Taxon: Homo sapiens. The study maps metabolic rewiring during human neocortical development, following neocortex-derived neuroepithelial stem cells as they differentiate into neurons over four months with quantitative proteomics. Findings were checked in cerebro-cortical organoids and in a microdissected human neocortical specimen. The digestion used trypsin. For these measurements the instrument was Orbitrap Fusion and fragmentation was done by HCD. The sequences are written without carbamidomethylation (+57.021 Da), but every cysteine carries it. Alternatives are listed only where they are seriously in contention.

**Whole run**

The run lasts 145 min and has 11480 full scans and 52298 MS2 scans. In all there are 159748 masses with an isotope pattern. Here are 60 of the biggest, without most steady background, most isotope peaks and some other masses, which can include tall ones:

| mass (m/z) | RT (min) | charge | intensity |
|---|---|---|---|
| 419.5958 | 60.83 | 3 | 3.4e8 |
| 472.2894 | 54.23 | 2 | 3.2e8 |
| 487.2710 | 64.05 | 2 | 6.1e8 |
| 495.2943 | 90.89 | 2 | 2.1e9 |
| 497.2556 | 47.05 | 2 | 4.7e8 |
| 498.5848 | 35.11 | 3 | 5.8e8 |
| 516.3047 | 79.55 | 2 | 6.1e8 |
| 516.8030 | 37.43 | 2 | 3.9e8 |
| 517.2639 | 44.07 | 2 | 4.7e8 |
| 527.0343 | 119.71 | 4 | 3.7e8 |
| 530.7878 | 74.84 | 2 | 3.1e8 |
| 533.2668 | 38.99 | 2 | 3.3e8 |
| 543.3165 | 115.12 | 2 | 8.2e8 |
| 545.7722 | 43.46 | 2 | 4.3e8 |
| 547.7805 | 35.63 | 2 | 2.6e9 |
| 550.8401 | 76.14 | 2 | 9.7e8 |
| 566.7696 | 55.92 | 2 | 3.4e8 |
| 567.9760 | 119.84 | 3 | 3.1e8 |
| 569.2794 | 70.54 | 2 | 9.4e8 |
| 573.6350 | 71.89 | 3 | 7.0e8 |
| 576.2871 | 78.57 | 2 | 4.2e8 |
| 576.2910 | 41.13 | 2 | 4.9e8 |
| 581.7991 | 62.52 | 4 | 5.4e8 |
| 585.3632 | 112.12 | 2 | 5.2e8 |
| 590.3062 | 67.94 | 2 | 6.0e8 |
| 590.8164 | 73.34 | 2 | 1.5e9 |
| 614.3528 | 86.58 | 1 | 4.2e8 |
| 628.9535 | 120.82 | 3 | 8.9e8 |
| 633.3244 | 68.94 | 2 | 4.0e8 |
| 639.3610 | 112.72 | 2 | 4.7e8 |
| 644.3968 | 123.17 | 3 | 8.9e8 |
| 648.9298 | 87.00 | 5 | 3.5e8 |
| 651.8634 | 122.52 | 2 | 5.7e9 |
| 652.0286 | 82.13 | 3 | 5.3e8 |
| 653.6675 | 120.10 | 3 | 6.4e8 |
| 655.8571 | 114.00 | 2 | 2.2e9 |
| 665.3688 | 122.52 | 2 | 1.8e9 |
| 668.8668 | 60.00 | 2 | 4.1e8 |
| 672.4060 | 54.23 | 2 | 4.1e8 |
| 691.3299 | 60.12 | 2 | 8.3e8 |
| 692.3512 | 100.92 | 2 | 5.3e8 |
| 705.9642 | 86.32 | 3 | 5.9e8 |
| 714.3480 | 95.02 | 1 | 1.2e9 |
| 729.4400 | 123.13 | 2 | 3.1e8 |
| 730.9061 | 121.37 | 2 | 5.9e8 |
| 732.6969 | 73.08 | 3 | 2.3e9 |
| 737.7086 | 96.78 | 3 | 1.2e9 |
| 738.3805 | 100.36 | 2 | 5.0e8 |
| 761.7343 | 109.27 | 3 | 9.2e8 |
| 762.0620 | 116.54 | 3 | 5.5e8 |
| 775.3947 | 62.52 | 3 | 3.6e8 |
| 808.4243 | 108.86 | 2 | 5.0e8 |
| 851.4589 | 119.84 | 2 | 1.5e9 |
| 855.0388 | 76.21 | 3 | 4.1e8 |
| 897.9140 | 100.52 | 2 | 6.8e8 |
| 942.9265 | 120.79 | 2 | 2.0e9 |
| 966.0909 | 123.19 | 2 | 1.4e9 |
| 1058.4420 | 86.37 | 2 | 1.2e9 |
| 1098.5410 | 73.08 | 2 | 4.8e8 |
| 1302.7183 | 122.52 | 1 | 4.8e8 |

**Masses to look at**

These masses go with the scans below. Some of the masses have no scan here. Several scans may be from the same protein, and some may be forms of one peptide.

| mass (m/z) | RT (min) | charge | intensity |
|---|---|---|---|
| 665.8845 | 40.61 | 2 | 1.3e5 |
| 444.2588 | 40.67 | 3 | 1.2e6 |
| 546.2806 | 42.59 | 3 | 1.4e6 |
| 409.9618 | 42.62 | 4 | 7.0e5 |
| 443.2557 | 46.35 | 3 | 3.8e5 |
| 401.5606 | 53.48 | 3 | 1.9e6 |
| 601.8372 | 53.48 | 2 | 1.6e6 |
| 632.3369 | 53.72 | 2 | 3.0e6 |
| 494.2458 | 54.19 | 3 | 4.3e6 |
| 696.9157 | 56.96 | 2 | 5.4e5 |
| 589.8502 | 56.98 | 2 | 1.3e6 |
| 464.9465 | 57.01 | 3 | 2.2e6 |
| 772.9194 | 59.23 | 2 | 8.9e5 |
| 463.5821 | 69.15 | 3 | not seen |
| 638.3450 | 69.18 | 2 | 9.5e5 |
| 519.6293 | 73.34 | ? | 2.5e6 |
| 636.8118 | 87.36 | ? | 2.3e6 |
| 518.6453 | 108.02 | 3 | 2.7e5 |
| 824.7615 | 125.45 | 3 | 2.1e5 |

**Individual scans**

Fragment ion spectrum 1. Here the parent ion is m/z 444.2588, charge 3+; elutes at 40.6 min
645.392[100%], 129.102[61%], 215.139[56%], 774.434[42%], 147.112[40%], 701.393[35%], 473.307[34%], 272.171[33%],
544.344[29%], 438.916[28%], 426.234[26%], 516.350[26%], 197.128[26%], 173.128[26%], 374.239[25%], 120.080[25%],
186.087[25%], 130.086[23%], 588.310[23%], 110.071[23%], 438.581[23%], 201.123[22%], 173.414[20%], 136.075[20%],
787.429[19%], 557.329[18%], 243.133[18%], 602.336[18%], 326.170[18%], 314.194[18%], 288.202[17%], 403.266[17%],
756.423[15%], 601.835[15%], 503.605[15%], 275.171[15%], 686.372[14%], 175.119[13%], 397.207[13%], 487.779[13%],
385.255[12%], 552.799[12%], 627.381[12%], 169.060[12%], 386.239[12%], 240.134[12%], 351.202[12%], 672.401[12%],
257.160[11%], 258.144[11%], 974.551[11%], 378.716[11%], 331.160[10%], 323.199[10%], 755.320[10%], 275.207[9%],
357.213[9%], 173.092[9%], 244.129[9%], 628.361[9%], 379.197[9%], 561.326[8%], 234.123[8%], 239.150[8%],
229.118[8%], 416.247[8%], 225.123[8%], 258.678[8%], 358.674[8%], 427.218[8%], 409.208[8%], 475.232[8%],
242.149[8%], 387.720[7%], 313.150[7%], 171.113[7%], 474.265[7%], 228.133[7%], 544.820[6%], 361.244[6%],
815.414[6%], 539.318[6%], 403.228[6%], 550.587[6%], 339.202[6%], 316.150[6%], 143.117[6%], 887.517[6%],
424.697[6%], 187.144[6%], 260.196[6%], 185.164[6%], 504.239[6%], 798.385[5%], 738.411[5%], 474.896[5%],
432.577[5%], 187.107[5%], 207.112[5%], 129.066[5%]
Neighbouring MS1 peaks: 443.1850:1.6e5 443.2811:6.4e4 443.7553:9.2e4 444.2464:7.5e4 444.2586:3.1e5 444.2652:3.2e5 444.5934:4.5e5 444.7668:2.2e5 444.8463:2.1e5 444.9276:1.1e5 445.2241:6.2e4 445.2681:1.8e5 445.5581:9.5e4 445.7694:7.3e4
Assignment: KDLSLEEIQKK
Match probability: 0.99
Alternative assignments: none
Interpreted peaks: [(147.112, "y(1)"), (275.207, "y(2)"), (403.266, "y(3)"), (516.350, "y(4)"), (258.678, "y(4)^2+"), (645.392, "y(5)"), (323.199, "y(5)^2+"), (774.434, "y(6)"), (387.720, "y(6)^2+"), (887.517, "y(7)"), (974.551, "y(8)"), (487.779, "y(8)^2+"), (601.835, "y(10)^2+"), (244.129, "b(2)"), (357.213, "b(3)"), (557.329, "b(5)"), (686.372, "b(6)"), (815.414, "b(7)"), (129.102, "y(1)-18"), (130.086, "y(1)-17"), (385.255, "y(3)-18"), (386.239, "y(3)-17"), (627.381, "y(5)-18"), (628.361, "y(5)-17"), (314.194, "y(5)-18^2+"), (756.423, "y(6)-18"), (378.716, "y(6)-18^2+"), (339.202, "b(3)-18"), (426.234, "b(4)-18"), (427.218, "b(4)-17"), (539.318, "b(5)-18"), (798.385, "b(7)-17"), (438.581, "prec-17^3+"), (316.150, "internal-DLS"), (438.916, "prec-17^3+ isotope"), (602.336, "y(10)^2+ isotope")]
Probably co-isolated: ANLNALDR (2+), giving y(1) 175.119, b(2) 186.087, y(3) 403.228, y(4) 474.265, y(5) 588.310, y(6) 701.393

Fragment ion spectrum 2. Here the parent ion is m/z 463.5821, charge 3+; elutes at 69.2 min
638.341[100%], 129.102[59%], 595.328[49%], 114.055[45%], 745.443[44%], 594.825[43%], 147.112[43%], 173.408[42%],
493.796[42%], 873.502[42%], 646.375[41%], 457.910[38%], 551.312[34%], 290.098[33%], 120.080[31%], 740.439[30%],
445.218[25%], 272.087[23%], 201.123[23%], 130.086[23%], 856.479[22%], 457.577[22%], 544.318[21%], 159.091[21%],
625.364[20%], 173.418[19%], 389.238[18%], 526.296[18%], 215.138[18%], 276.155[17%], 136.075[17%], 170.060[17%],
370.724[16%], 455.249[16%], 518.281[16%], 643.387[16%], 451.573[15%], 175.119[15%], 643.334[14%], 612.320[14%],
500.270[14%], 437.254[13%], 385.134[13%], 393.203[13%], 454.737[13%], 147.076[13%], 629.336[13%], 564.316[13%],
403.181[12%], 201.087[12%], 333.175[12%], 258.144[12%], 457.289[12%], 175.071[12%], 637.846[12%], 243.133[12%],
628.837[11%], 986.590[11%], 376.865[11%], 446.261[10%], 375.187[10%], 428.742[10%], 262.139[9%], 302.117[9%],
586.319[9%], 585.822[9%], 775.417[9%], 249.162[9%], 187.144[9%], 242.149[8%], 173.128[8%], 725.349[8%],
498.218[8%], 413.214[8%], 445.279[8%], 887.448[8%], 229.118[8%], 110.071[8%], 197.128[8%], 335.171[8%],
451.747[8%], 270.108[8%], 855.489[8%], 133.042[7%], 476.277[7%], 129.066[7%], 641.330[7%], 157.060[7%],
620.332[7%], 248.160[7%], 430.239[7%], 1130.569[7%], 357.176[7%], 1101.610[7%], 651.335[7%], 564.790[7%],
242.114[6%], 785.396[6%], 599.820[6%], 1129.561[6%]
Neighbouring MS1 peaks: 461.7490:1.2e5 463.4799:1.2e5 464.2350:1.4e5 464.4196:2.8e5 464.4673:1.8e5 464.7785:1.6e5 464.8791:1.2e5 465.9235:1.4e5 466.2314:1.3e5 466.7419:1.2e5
Assignment: [Acetyl]-ASSDIQVKELEK
Match probability: 0.99
Alternative assignments: none
Interpreted peaks: [(147.112, "y(1)"), (276.155, "y(2)"), (389.238, "y(3)"), (518.281, "y(4)"), (646.375, "y(5)"), (745.443, "y(6)"), (873.502, "y(7)"), (437.254, "y(7)^2+"), (986.590, "y(8)"), (493.796, "y(8)^2+"), (1101.610, "y(9)"), (551.312, "y(9)^2+"), (594.825, "y(10)^2+"), (638.341, "y(11)^2+"), (114.055, "b(1)"), (201.087, "b(2)"), (129.102, "y(1)-18"), (130.086, "y(1)-17"), (258.144, "y(2)-18"), (500.270, "y(4)-18"), (855.489, "y(7)-18"), (856.479, "y(7)-17"), (428.742, "y(7)-17^2+"), (585.822, "y(10)-18^2+"), (629.336, "y(11)-18^2+"), (270.108, "b(3)-18"), (385.134, "b(4)-18"), (498.218, "b(5)-18"), (725.349, "b(7)-18"), (457.577, "prec-18^3+"), (147.076, "internal-SS-28"), (157.060, "internal-SS-18"), (175.071, "internal-SS"), (201.123, "internal-DI-28"), (215.138, "internal-EL-28"), (229.118, "internal-DI"), (242.149, "internal-IQ"), (243.133, "internal-EL"), (272.087, "internal-SSD-18"), (290.098, "internal-SSD"), (357.176, "internal-DIQ"), (403.181, "internal-SSDI"), (586.319, "y(10)-18^2+ isotope"), (595.328, "y(10)^2+ isotope")]

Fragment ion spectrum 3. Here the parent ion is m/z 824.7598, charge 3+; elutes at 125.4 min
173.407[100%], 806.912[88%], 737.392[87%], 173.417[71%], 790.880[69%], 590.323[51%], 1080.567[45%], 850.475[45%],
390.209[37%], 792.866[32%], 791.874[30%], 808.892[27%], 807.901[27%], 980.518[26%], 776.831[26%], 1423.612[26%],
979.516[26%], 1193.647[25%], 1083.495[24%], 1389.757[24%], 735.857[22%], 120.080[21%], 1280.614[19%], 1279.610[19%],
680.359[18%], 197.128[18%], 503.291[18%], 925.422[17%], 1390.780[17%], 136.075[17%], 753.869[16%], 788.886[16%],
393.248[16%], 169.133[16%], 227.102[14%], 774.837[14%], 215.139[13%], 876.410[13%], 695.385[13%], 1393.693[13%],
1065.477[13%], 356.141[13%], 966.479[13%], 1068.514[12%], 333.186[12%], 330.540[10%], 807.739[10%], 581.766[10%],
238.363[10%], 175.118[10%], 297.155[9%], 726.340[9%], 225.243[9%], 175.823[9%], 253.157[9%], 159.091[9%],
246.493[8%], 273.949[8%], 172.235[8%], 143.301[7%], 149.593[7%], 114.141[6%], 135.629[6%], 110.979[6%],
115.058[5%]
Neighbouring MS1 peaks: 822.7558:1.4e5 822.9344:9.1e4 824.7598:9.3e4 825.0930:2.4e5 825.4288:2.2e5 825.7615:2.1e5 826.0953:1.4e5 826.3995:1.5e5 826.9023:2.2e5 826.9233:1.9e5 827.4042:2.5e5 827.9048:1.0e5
Assignment: LAPEEEAGGAGTPVITEIFSLGGTR
Match probability: 0.99
Alternative assignments: none
Interpreted peaks: [(175.118, "y(1)"), (333.186, "y(3)"), (390.209, "y(4)"), (503.291, "y(5)"), (590.323, "y(6)"), (737.392, "y(7)"), (850.475, "y(8)"), (979.516, "y(9)"), (1080.567, "y(10)"), (1193.647, "y(11)"), (1389.757, "y(13)"), (695.385, "y(13)^2+"), (925.422, "b(10)"), (1083.495, "b(12)"), (1279.610, "b(14)"), (1065.477, "b(12)-18"), (356.141, "internal-PEE"), (120.080, "imm. F"), (980.518, "y(9) isotope"), (1280.614, "b(14) isotope")]

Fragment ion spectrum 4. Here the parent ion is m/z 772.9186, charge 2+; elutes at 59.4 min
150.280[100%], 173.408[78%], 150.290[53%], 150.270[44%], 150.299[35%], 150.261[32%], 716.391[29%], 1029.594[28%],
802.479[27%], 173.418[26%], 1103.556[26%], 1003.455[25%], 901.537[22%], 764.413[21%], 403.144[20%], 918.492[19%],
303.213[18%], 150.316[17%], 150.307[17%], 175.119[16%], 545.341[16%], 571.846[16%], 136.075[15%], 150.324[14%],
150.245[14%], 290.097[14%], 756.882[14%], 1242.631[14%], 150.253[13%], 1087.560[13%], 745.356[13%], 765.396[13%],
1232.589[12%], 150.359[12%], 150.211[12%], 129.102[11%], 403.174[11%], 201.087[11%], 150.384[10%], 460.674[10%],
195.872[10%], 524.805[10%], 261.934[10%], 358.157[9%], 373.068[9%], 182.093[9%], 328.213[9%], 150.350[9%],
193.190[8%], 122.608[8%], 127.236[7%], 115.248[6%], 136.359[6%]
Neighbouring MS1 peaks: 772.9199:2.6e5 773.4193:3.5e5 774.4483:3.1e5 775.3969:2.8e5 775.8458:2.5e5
Relative to scan 2, the neutral mass is about 156.10 Da heavier. Recurring here: that scan's b(2). Moved by the same mass: that scan's y(1) to 303.213 (y(2) here), y(3) to 545.341 (y(4) here), y(5) to 802.479 (y(6) here), y(6) to 901.537 (y(7) here), y(7) to 1029.594 (y(8) here).
Assignment: [Acetyl]-ASSDIQVKELEKR
Match probability: 0.99
Alternative assignments: none
Interpreted peaks: [(175.119, "y(1)"), (303.213, "y(2)"), (545.341, "y(4)"), (802.479, "y(6)"), (901.537, "y(7)"), (1029.594, "y(8)"), (571.846, "y(9)^2+"), (716.391, "y(12)^2+"), (201.087, "b(2)"), (403.144, "b(4)"), (1242.631, "b(11)"), (764.413, "prec-17^2+"), (290.097, "internal-SSD")]

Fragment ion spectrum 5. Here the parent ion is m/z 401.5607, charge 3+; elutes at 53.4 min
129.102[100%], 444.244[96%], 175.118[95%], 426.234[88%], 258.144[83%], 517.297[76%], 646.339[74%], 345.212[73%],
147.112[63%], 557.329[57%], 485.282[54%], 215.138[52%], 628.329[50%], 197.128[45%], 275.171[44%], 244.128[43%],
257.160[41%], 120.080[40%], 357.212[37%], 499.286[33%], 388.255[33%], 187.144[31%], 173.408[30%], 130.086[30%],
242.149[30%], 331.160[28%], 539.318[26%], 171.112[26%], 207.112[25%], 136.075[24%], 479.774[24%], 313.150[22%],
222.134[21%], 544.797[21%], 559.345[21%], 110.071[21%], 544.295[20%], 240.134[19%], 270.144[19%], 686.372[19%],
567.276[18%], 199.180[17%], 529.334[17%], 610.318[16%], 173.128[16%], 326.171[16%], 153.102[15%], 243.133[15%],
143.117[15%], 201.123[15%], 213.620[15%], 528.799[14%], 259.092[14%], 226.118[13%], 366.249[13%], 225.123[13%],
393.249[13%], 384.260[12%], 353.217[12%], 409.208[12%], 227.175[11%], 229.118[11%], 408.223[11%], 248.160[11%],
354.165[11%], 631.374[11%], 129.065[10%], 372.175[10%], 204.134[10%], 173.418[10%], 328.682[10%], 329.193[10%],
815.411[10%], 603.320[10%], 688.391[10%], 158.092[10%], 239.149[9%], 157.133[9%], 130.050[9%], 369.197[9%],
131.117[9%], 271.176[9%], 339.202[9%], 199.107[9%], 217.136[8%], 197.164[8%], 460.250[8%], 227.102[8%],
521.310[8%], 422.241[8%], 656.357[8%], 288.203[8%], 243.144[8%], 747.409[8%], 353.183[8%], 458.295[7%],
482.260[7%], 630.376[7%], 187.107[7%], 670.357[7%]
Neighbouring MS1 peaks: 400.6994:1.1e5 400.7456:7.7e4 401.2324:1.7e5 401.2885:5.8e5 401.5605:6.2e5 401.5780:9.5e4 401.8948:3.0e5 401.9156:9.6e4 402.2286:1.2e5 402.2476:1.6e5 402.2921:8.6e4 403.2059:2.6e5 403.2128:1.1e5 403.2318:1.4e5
Relative to scan 1, the neutral mass is about 128.09 Da lighter. Recurring here: that scan's b(2), b(3), b(5), b(6), b(7) and y(1). Moved by the same mass: that scan's y(3) to 275.171 (y(2) here), y(4) to 388.255 (y(3) here), y(5) to 517.297 (y(4) here), y(6) to 646.339 (y(5) here).
Assignment: KDLSLEEIQK
Match probability: 0.99
Alternative assignments: none
Interpreted peaks: [(147.112, "y(1)"), (275.171, "y(2)"), (388.255, "y(3)"), (517.297, "y(4)"), (646.339, "y(5)"), (244.128, "b(2)"), (357.212, "b(3)"), (444.244, "b(4)"), (557.329, "b(5)"), (686.372, "b(6)"), (815.411, "b(7)"), (129.102, "y(1)-18"), (130.086, "y(1)-17"), (257.160, "y(2)-18"), (258.144, "y(2)-17"), (499.286, "y(4)-18"), (628.329, "y(5)-18"), (226.118, "b(2)-18"), (227.102, "b(2)-17"), (339.202, "b(3)-18"), (426.234, "b(4)-18"), (213.620, "b(4)-18^2+"), (539.318, "b(5)-18"), (529.334, "a(5)"), (354.165, "internal-LEE-18"), (372.175, "internal-LEE")]

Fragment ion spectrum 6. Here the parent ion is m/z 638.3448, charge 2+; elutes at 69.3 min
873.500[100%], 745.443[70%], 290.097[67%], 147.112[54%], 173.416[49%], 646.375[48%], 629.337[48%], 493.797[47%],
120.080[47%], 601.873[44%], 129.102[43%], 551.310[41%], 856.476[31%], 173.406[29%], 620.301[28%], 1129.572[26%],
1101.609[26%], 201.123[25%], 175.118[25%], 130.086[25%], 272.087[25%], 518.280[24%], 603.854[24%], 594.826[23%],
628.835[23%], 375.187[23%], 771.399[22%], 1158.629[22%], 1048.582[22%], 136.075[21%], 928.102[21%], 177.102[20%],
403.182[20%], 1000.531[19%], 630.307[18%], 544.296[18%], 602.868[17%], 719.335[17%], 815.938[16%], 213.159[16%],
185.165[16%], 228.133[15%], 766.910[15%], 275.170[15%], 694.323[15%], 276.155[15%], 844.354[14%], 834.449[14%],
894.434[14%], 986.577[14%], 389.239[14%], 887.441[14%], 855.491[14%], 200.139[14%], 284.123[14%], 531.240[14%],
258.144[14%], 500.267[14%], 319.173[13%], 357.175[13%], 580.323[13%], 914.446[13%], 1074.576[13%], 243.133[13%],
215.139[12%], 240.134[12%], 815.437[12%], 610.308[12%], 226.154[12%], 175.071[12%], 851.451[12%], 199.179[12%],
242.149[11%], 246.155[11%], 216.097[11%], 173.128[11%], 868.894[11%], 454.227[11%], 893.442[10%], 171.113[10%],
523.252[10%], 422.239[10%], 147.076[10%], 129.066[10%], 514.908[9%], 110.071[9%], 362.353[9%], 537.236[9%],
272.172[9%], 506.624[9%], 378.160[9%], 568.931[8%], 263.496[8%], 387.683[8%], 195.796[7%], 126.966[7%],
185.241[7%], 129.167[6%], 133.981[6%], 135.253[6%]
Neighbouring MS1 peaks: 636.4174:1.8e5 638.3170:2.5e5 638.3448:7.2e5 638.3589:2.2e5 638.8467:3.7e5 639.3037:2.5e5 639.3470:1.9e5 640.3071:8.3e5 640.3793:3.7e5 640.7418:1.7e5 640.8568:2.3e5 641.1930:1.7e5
Compared with scan 2, the neutral mass is about 113.05 Da lighter. Recurring here: that scan's y(5), y(6), y(7), y(8), y(8)^2+, y(9), y(9)^2+ and y(10)^2+.
Assignment: SSDIQVKELEK
Match probability: 0.99
Alternative assignments: none
Interpreted peaks: [(147.112, "y(1)"), (276.155, "y(2)"), (389.239, "y(3)"), (518.280, "y(4)"), (646.375, "y(5)"), (745.443, "y(6)"), (873.500, "y(7)"), (986.577, "y(8)"), (493.797, "y(8)^2+"), (1101.609, "y(9)"), (551.310, "y(9)^2+"), (594.826, "y(10)^2+"), (175.071, "b(2)"), (290.097, "b(3)"), (403.182, "b(4)"), (531.240, "b(5)"), (630.307, "b(6)"), (887.441, "b(8)"), (1000.531, "b(9)"), (1129.572, "b(10)"), (129.102, "y(1)-18"), (130.086, "y(1)-17"), (258.144, "y(2)-18"), (500.267, "y(4)-18"), (855.491, "y(7)-18"), (856.476, "y(7)-17"), (272.087, "b(3)-18"), (147.076, "a(2)"), (375.187, "a(4)"), (629.337, "prec-18^2+"), (200.139, "internal-QV-28"), (215.139, "internal-EL-28"), (228.133, "internal-QV"), (242.149, "internal-IQ"), (243.133, "internal-EL"), (357.175, "internal-DIQ")]

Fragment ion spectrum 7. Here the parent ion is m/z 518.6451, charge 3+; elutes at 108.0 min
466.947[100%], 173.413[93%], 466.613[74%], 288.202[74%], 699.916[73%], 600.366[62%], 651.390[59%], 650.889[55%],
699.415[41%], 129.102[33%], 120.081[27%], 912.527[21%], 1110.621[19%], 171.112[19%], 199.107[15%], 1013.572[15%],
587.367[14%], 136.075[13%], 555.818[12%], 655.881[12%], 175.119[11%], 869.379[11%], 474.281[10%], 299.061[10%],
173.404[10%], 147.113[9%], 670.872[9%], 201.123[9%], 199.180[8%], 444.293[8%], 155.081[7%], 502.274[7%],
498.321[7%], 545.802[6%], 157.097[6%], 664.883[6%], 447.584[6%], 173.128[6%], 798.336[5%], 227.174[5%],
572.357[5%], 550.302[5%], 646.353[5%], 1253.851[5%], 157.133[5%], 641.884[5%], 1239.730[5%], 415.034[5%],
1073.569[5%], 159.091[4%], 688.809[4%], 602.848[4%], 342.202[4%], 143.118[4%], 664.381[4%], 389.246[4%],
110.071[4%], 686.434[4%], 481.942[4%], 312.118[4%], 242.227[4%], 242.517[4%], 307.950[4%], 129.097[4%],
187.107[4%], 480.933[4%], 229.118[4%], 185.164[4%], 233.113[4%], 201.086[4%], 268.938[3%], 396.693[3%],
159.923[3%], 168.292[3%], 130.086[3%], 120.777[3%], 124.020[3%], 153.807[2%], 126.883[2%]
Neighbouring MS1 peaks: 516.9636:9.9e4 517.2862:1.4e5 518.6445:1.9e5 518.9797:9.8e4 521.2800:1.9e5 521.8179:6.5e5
Assignment: GVPTGFILPIRDIR
Match probability: 0.85
Alternative assignments: none
Interpreted peaks: [(175.119, "y(1)"), (288.202, "y(2)"), (498.321, "y(8)^2+"), (600.366, "y(10)^2+"), (650.889, "y(11)^2+"), (699.415, "y(12)^2+"), (466.613, "y(12)^3+"), (157.097, "b(2)"), (641.884, "y(11)-18^2+"), (129.102, "a(2)"), (120.081, "imm. F"), (466.947, "y(12)^3+ isotope"), (651.390, "y(11)^2+ isotope")]

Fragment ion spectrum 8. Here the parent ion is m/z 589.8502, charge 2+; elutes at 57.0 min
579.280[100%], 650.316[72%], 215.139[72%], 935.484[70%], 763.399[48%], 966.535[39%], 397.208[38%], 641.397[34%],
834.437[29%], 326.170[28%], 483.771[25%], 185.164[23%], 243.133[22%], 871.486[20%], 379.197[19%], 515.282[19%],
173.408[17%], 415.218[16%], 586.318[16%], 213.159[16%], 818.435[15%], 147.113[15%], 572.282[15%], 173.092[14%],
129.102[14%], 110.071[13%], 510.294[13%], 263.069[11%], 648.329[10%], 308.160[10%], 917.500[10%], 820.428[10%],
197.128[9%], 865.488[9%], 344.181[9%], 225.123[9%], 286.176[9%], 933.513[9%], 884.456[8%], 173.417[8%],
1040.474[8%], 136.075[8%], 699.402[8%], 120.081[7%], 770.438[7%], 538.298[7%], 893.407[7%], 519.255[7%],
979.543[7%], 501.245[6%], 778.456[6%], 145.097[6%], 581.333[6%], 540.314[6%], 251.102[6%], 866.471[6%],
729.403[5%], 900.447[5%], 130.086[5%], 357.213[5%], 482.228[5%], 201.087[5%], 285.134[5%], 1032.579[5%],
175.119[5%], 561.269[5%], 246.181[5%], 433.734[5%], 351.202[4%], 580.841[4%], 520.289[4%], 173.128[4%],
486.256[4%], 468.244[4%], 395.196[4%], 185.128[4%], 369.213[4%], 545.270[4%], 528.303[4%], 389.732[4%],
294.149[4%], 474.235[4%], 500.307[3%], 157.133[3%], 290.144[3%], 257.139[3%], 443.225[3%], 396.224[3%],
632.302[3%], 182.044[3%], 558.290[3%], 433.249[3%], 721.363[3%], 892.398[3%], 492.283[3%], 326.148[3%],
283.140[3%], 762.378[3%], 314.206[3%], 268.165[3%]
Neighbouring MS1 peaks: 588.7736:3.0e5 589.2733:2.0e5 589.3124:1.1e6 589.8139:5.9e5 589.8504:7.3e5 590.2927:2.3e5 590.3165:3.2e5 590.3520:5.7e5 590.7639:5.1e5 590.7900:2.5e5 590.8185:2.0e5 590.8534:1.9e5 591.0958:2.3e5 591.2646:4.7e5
Assignment: VITSHPGQIVK
Match probability: 0.99
Alternative assignments: none
Interpreted peaks: [(147.113, "y(1)"), (246.181, "y(2)"), (641.397, "y(6)"), (778.456, "y(7)"), (389.732, "y(7)^2+"), (865.488, "y(8)"), (433.249, "y(8)^2+"), (966.535, "y(9)"), (483.771, "y(9)^2+"), (540.314, "y(10)^2+"), (213.159, "b(2)"), (314.206, "b(3)"), (538.298, "b(5)"), (820.428, "b(8)"), (933.513, "b(9)"), (1032.579, "b(10)"), (129.102, "y(1)-18"), (130.086, "y(1)-17"), (520.289, "b(5)-18"), (185.164, "a(2)"), (580.841, "prec-18^2+"), (581.333, "prec-17^2+"), (283.140, "internal-PGQ"), (326.148, "internal-TSH"), (396.224, "internal-PGQI"), (110.071, "imm. H")]

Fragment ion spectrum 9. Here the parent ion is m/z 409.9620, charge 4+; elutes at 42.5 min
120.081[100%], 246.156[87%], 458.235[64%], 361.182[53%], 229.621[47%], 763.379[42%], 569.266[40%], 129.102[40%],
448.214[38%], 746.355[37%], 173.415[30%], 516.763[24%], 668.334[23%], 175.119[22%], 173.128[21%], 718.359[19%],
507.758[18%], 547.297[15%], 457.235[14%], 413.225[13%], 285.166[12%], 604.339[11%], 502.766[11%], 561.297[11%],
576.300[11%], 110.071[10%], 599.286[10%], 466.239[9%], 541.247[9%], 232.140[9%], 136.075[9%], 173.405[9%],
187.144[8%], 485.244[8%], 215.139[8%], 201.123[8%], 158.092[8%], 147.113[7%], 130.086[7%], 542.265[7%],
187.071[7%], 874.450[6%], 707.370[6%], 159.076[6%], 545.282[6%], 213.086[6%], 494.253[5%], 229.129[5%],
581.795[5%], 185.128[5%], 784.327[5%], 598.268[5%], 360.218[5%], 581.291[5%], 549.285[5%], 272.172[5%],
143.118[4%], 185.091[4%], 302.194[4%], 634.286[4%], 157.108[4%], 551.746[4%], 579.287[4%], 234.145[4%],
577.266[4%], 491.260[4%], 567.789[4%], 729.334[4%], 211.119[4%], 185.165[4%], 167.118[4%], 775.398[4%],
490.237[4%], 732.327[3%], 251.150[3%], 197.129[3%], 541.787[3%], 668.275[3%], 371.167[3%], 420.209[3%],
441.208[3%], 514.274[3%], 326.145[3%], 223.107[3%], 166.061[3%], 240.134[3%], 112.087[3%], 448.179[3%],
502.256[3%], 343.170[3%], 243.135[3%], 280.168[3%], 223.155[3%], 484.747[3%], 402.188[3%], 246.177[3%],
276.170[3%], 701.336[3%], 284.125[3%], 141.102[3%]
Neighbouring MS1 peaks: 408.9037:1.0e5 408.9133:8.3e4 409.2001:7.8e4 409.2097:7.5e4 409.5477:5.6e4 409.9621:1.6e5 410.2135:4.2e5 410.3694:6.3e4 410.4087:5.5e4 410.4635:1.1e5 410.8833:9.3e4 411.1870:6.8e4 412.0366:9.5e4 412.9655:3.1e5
Assignment: RQQEGFKGTFPDAR
Match probability: 0.99
Alternative assignments: none
Interpreted peaks: [(175.119, "y(1)"), (246.156, "y(2)"), (361.182, "y(3)"), (458.235, "y(4)"), (229.621, "y(4)^2+"), (285.166, "b(2)"), (413.225, "b(3)"), (542.265, "b(4)"), (599.286, "b(5)"), (746.355, "b(6)"), (874.450, "b(7)"), (466.239, "b(8)^2+"), (516.763, "b(9)^2+"), (157.108, "y(1)-18"), (158.092, "y(1)-17"), (229.129, "y(2)-17"), (343.170, "y(3)-18"), (441.208, "y(4)-17"), (729.334, "b(6)-17"), (457.235, "b(8)-18^2+"), (507.758, "b(9)-18^2+"), (581.291, "b(10)-18^2+"), (514.274, "a(4)"), (718.359, "a(6)"), (159.076, "internal-GT"), (185.091, "internal-PD-28"), (187.071, "internal-EG"), (213.086, "internal-PD"), (276.170, "internal-FK"), (284.125, "internal-PDA"), (112.087, "imm. R-17"), (120.081, "imm. F"), (581.795, "b(10)-18^2+ isotope")]

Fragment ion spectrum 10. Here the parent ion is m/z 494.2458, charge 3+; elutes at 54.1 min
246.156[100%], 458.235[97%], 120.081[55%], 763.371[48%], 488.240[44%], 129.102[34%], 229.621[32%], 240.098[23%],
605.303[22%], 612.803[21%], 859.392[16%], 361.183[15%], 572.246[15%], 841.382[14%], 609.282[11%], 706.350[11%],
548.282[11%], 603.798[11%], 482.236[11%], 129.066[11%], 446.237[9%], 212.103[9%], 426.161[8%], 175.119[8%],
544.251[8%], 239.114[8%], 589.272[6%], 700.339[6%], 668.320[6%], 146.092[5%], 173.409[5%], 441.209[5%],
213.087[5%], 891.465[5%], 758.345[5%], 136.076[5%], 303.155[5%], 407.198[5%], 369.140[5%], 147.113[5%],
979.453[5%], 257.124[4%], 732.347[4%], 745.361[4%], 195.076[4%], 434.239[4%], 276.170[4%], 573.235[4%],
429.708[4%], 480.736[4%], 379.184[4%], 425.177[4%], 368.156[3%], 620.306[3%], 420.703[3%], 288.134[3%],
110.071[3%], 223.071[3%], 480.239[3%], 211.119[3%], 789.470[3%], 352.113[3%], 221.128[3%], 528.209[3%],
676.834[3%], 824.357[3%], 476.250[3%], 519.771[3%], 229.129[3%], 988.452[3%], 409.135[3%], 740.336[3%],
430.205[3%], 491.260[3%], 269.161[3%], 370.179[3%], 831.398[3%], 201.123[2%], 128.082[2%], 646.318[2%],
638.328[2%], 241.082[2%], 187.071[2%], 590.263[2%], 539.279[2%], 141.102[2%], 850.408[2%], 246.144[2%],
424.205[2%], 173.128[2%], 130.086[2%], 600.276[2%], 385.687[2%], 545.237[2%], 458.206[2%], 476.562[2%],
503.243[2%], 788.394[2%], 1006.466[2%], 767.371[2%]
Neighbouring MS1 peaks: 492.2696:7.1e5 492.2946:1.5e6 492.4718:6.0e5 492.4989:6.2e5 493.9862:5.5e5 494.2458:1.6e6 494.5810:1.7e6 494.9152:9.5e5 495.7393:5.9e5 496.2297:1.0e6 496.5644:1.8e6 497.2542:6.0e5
Compared with scan 9, this peptide measures about 156.10 Da lighter. The peaks in common include that scan's y(1), y(2), y(3), y(4) and y(4)^2+. Moved by the same mass: that scan's b(3) to 257.124 (b(2) here).
Assignment: QQEGFKGTFPDAR
Match probability: 0.99
Alternative assignments: none
Interpreted peaks: [(175.119, "y(1)"), (246.156, "y(2)"), (361.183, "y(3)"), (458.235, "y(4)"), (229.621, "y(4)^2+"), (605.303, "y(5)"), (303.155, "y(5)^2+"), (706.350, "y(6)"), (763.371, "y(7)"), (891.465, "y(8)"), (446.237, "y(8)^2+"), (519.771, "y(9)^2+"), (548.282, "y(10)^2+"), (612.803, "y(11)^2+"), (676.834, "y(12)^2+"), (257.124, "b(2)"), (441.209, "y(4)-17"), (745.361, "y(7)-18"), (539.279, "y(10)-18^2+"), (603.798, "y(11)-18^2+"), (668.320, "y(12)-17^2+"), (239.114, "b(2)-18"), (240.098, "b(2)-17"), (368.156, "b(3)-18"), (369.140, "b(3)-17"), (425.177, "b(4)-18"), (426.161, "b(4)-17"), (572.246, "b(5)-18"), (573.235, "b(5)-17"), (700.339, "b(6)-18"), (758.345, "b(7)-17"), (379.184, "b(7)-18^2+"), (859.392, "b(8)-17"), (429.708, "b(8)-18^2+"), (430.205, "b(8)-17^2+"), (1006.466, "b(9)-17"), (503.243, "b(9)-18^2+"), (609.282, "b(11)-18^2+"), (229.129, "a(2)"), (488.240, "prec-18^3+"), (187.071, "internal-EG"), (213.087, "internal-PD"), (276.170, "internal-FK"), (434.239, "internal-FKGT"), (120.081, "imm. F")]

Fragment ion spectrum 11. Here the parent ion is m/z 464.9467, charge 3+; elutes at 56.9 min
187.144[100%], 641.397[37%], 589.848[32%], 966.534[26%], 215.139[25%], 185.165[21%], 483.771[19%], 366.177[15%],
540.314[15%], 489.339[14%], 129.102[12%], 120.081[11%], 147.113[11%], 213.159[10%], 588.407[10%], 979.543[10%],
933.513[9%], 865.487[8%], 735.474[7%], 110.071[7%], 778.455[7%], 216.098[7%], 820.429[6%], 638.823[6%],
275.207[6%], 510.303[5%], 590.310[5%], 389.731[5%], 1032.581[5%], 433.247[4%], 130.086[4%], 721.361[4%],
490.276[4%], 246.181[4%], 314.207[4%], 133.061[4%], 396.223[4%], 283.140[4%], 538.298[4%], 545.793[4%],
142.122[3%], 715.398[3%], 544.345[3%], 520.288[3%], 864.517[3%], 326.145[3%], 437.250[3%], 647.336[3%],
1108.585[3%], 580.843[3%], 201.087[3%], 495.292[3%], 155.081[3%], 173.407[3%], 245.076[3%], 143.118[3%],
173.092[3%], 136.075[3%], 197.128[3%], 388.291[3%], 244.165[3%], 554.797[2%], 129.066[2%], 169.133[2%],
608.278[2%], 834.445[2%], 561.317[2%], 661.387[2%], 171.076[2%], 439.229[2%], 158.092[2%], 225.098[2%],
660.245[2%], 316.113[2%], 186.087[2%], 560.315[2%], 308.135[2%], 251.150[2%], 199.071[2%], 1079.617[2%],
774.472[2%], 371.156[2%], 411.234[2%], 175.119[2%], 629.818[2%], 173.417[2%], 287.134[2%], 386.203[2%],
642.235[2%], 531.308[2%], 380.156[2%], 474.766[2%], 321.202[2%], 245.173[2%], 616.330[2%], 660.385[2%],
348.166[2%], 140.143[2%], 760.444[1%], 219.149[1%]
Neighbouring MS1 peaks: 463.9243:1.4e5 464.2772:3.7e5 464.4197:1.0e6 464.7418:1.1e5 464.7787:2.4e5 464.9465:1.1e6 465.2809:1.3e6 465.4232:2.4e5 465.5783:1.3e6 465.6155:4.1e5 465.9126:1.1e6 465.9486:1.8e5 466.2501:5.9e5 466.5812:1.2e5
Relative to scan 8, this peptide measures about 214.13 Da heavier. The two peak together, so the shorter may have broken off the longer in the ion source. Recurring here: scan 8's y(6), y(7), y(7)^2+, y(8), y(8)^2+, y(9), y(9)^2+ and y(10)^2+.
Assignment: TIVITSHPGQIVK
Match probability: 0.99
Alternative assignments: none
Interpreted peaks: [(147.113, "y(1)"), (246.181, "y(2)"), (244.165, "y(4)^2+"), (544.345, "y(5)"), (641.397, "y(6)"), (321.202, "y(6)^2+"), (778.455, "y(7)"), (389.731, "y(7)^2+"), (865.487, "y(8)"), (433.247, "y(8)^2+"), (966.534, "y(9)"), (483.771, "y(9)^2+"), (1079.617, "y(10)"), (540.314, "y(10)^2+"), (589.848, "y(11)^2+"), (215.139, "b(2)"), (314.207, "b(3)"), (129.102, "y(1)-18"), (130.086, "y(1)-17"), (474.766, "y(9)-18^2+"), (531.308, "y(10)-18^2+"), (580.843, "y(11)-18^2+"), (197.128, "b(2)-18"), (187.144, "a(2)"), (155.081, "internal-PG"), (158.092, "internal-GQ-28"), (185.165, "internal-IV-28"), (186.087, "internal-GQ"), (213.159, "internal-IV"), (225.098, "internal-SH"), (283.140, "internal-PGQ"), (308.135, "internal-TSH-18"), (326.145, "internal-TSH"), (396.223, "internal-PGQI"), (439.229, "internal-ITSH"), (495.292, "internal-PGQIV"), (110.071, "imm. H")]

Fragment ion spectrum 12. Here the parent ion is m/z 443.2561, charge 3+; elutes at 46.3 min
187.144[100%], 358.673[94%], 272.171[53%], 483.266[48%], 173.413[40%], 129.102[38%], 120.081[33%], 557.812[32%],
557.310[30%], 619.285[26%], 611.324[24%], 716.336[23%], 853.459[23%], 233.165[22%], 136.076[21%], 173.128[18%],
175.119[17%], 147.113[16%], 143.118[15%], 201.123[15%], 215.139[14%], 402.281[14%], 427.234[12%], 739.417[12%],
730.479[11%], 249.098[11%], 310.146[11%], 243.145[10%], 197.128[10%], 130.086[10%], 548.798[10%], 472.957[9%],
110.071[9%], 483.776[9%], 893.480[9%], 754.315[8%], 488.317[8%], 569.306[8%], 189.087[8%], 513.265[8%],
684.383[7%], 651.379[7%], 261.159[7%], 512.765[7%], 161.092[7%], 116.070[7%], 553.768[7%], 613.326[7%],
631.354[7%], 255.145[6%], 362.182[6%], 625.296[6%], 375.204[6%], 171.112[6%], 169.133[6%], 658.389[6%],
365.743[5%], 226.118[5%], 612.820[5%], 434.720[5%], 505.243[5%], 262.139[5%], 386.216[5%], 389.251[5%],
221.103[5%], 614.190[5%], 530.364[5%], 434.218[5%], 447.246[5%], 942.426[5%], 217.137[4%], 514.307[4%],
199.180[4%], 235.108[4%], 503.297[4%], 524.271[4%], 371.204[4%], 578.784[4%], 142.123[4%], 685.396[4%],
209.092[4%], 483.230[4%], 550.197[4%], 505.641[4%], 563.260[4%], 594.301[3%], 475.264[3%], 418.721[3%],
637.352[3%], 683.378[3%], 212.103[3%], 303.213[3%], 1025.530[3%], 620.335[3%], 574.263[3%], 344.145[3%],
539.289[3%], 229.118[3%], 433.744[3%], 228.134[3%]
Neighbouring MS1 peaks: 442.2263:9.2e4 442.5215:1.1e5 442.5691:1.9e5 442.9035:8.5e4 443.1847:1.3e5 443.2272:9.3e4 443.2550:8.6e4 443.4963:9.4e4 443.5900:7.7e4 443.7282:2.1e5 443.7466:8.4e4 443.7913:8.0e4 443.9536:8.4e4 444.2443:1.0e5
Assignment: TIFLNKQPNPR
Match probability: 0.99
Alternative assignments: none
Interpreted peaks: [(175.119, "y(1)"), (272.171, "y(2)"), (386.216, "y(3)"), (483.266, "y(4)"), (611.324, "y(5)"), (739.417, "y(6)"), (853.459, "y(7)"), (427.234, "y(7)^2+"), (483.776, "y(8)^2+"), (557.310, "y(9)^2+"), (215.139, "b(2)"), (255.145, "y(2)-17"), (594.301, "y(5)-17"), (418.721, "y(7)-17^2+"), (475.264, "y(8)-17^2+"), (548.798, "y(9)-17^2+"), (197.128, "b(2)-18"), (187.144, "a(2)"), (371.204, "internal-NKQ"), (375.204, "internal-FLN"), (503.297, "internal-FLNK"), (120.081, "imm. F"), (557.812, "y(9)^2+ isotope")]

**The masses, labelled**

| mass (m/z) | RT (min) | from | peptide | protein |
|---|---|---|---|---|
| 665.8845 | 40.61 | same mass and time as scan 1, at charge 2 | KDLSLEEIQKK | STMN1 (or a close relative) |
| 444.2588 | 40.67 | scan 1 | KDLSLEEIQKK | STMN1 (or a close relative) |
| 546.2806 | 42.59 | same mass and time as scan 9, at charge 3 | RQQEGFKGTFPDAR | NONO |
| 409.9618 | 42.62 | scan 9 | RQQEGFKGTFPDAR | NONO |
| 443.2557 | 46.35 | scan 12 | TIFLNKQPNPR | UBA2 |
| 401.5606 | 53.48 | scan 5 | KDLSLEEIQK | STMN1 (or a close relative) |
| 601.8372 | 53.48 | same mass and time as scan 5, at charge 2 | KDLSLEEIQK | STMN1 (or a close relative) |
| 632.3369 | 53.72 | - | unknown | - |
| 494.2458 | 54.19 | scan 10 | QQEGFKGTFPDAR | NONO |
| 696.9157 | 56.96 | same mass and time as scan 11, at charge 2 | TIVITSHPGQIVK | DNAJA1 |
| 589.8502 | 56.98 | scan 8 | VITSHPGQIVK | DNAJA1 |
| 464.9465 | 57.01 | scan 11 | TIVITSHPGQIVK | DNAJA1 |
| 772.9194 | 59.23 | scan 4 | [Acetyl]-ASSDIQVKELEKR | STMN1 |
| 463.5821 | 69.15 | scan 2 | [Acetyl]-ASSDIQVKELEK | STMN1 |
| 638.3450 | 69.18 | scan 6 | SSDIQVKELEK | STMN1 |
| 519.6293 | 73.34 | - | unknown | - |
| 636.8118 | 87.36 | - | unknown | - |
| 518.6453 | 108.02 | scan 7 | GVPTGFILPIRDIR | MTHFD1 |
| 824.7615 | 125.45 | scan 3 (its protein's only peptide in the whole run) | LAPEEEAGGAGTPVITEIFSLGGTR | MBD1 (rests on one peptide) |

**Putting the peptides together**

- Scans 1, 2, 4, 5 and 6: 5 peptides of Stathmin (STMN1, P16949). These scans cover residues 2-14 and 43-53 of its 149 residues. 2 of the peptides could also come from a close relative.
- Scans 8 and 11: 2 peptides of DnaJ homolog subfamily A member 1 (DNAJA1, P31689). These scans cover residues 284-296 of its 397 residues.
- Scans 9 and 10: 2 peptides of Non-POU domain-containing octamer-binding protein (NONO, Q15233). These scans cover residues 365-378 of its 471 residues.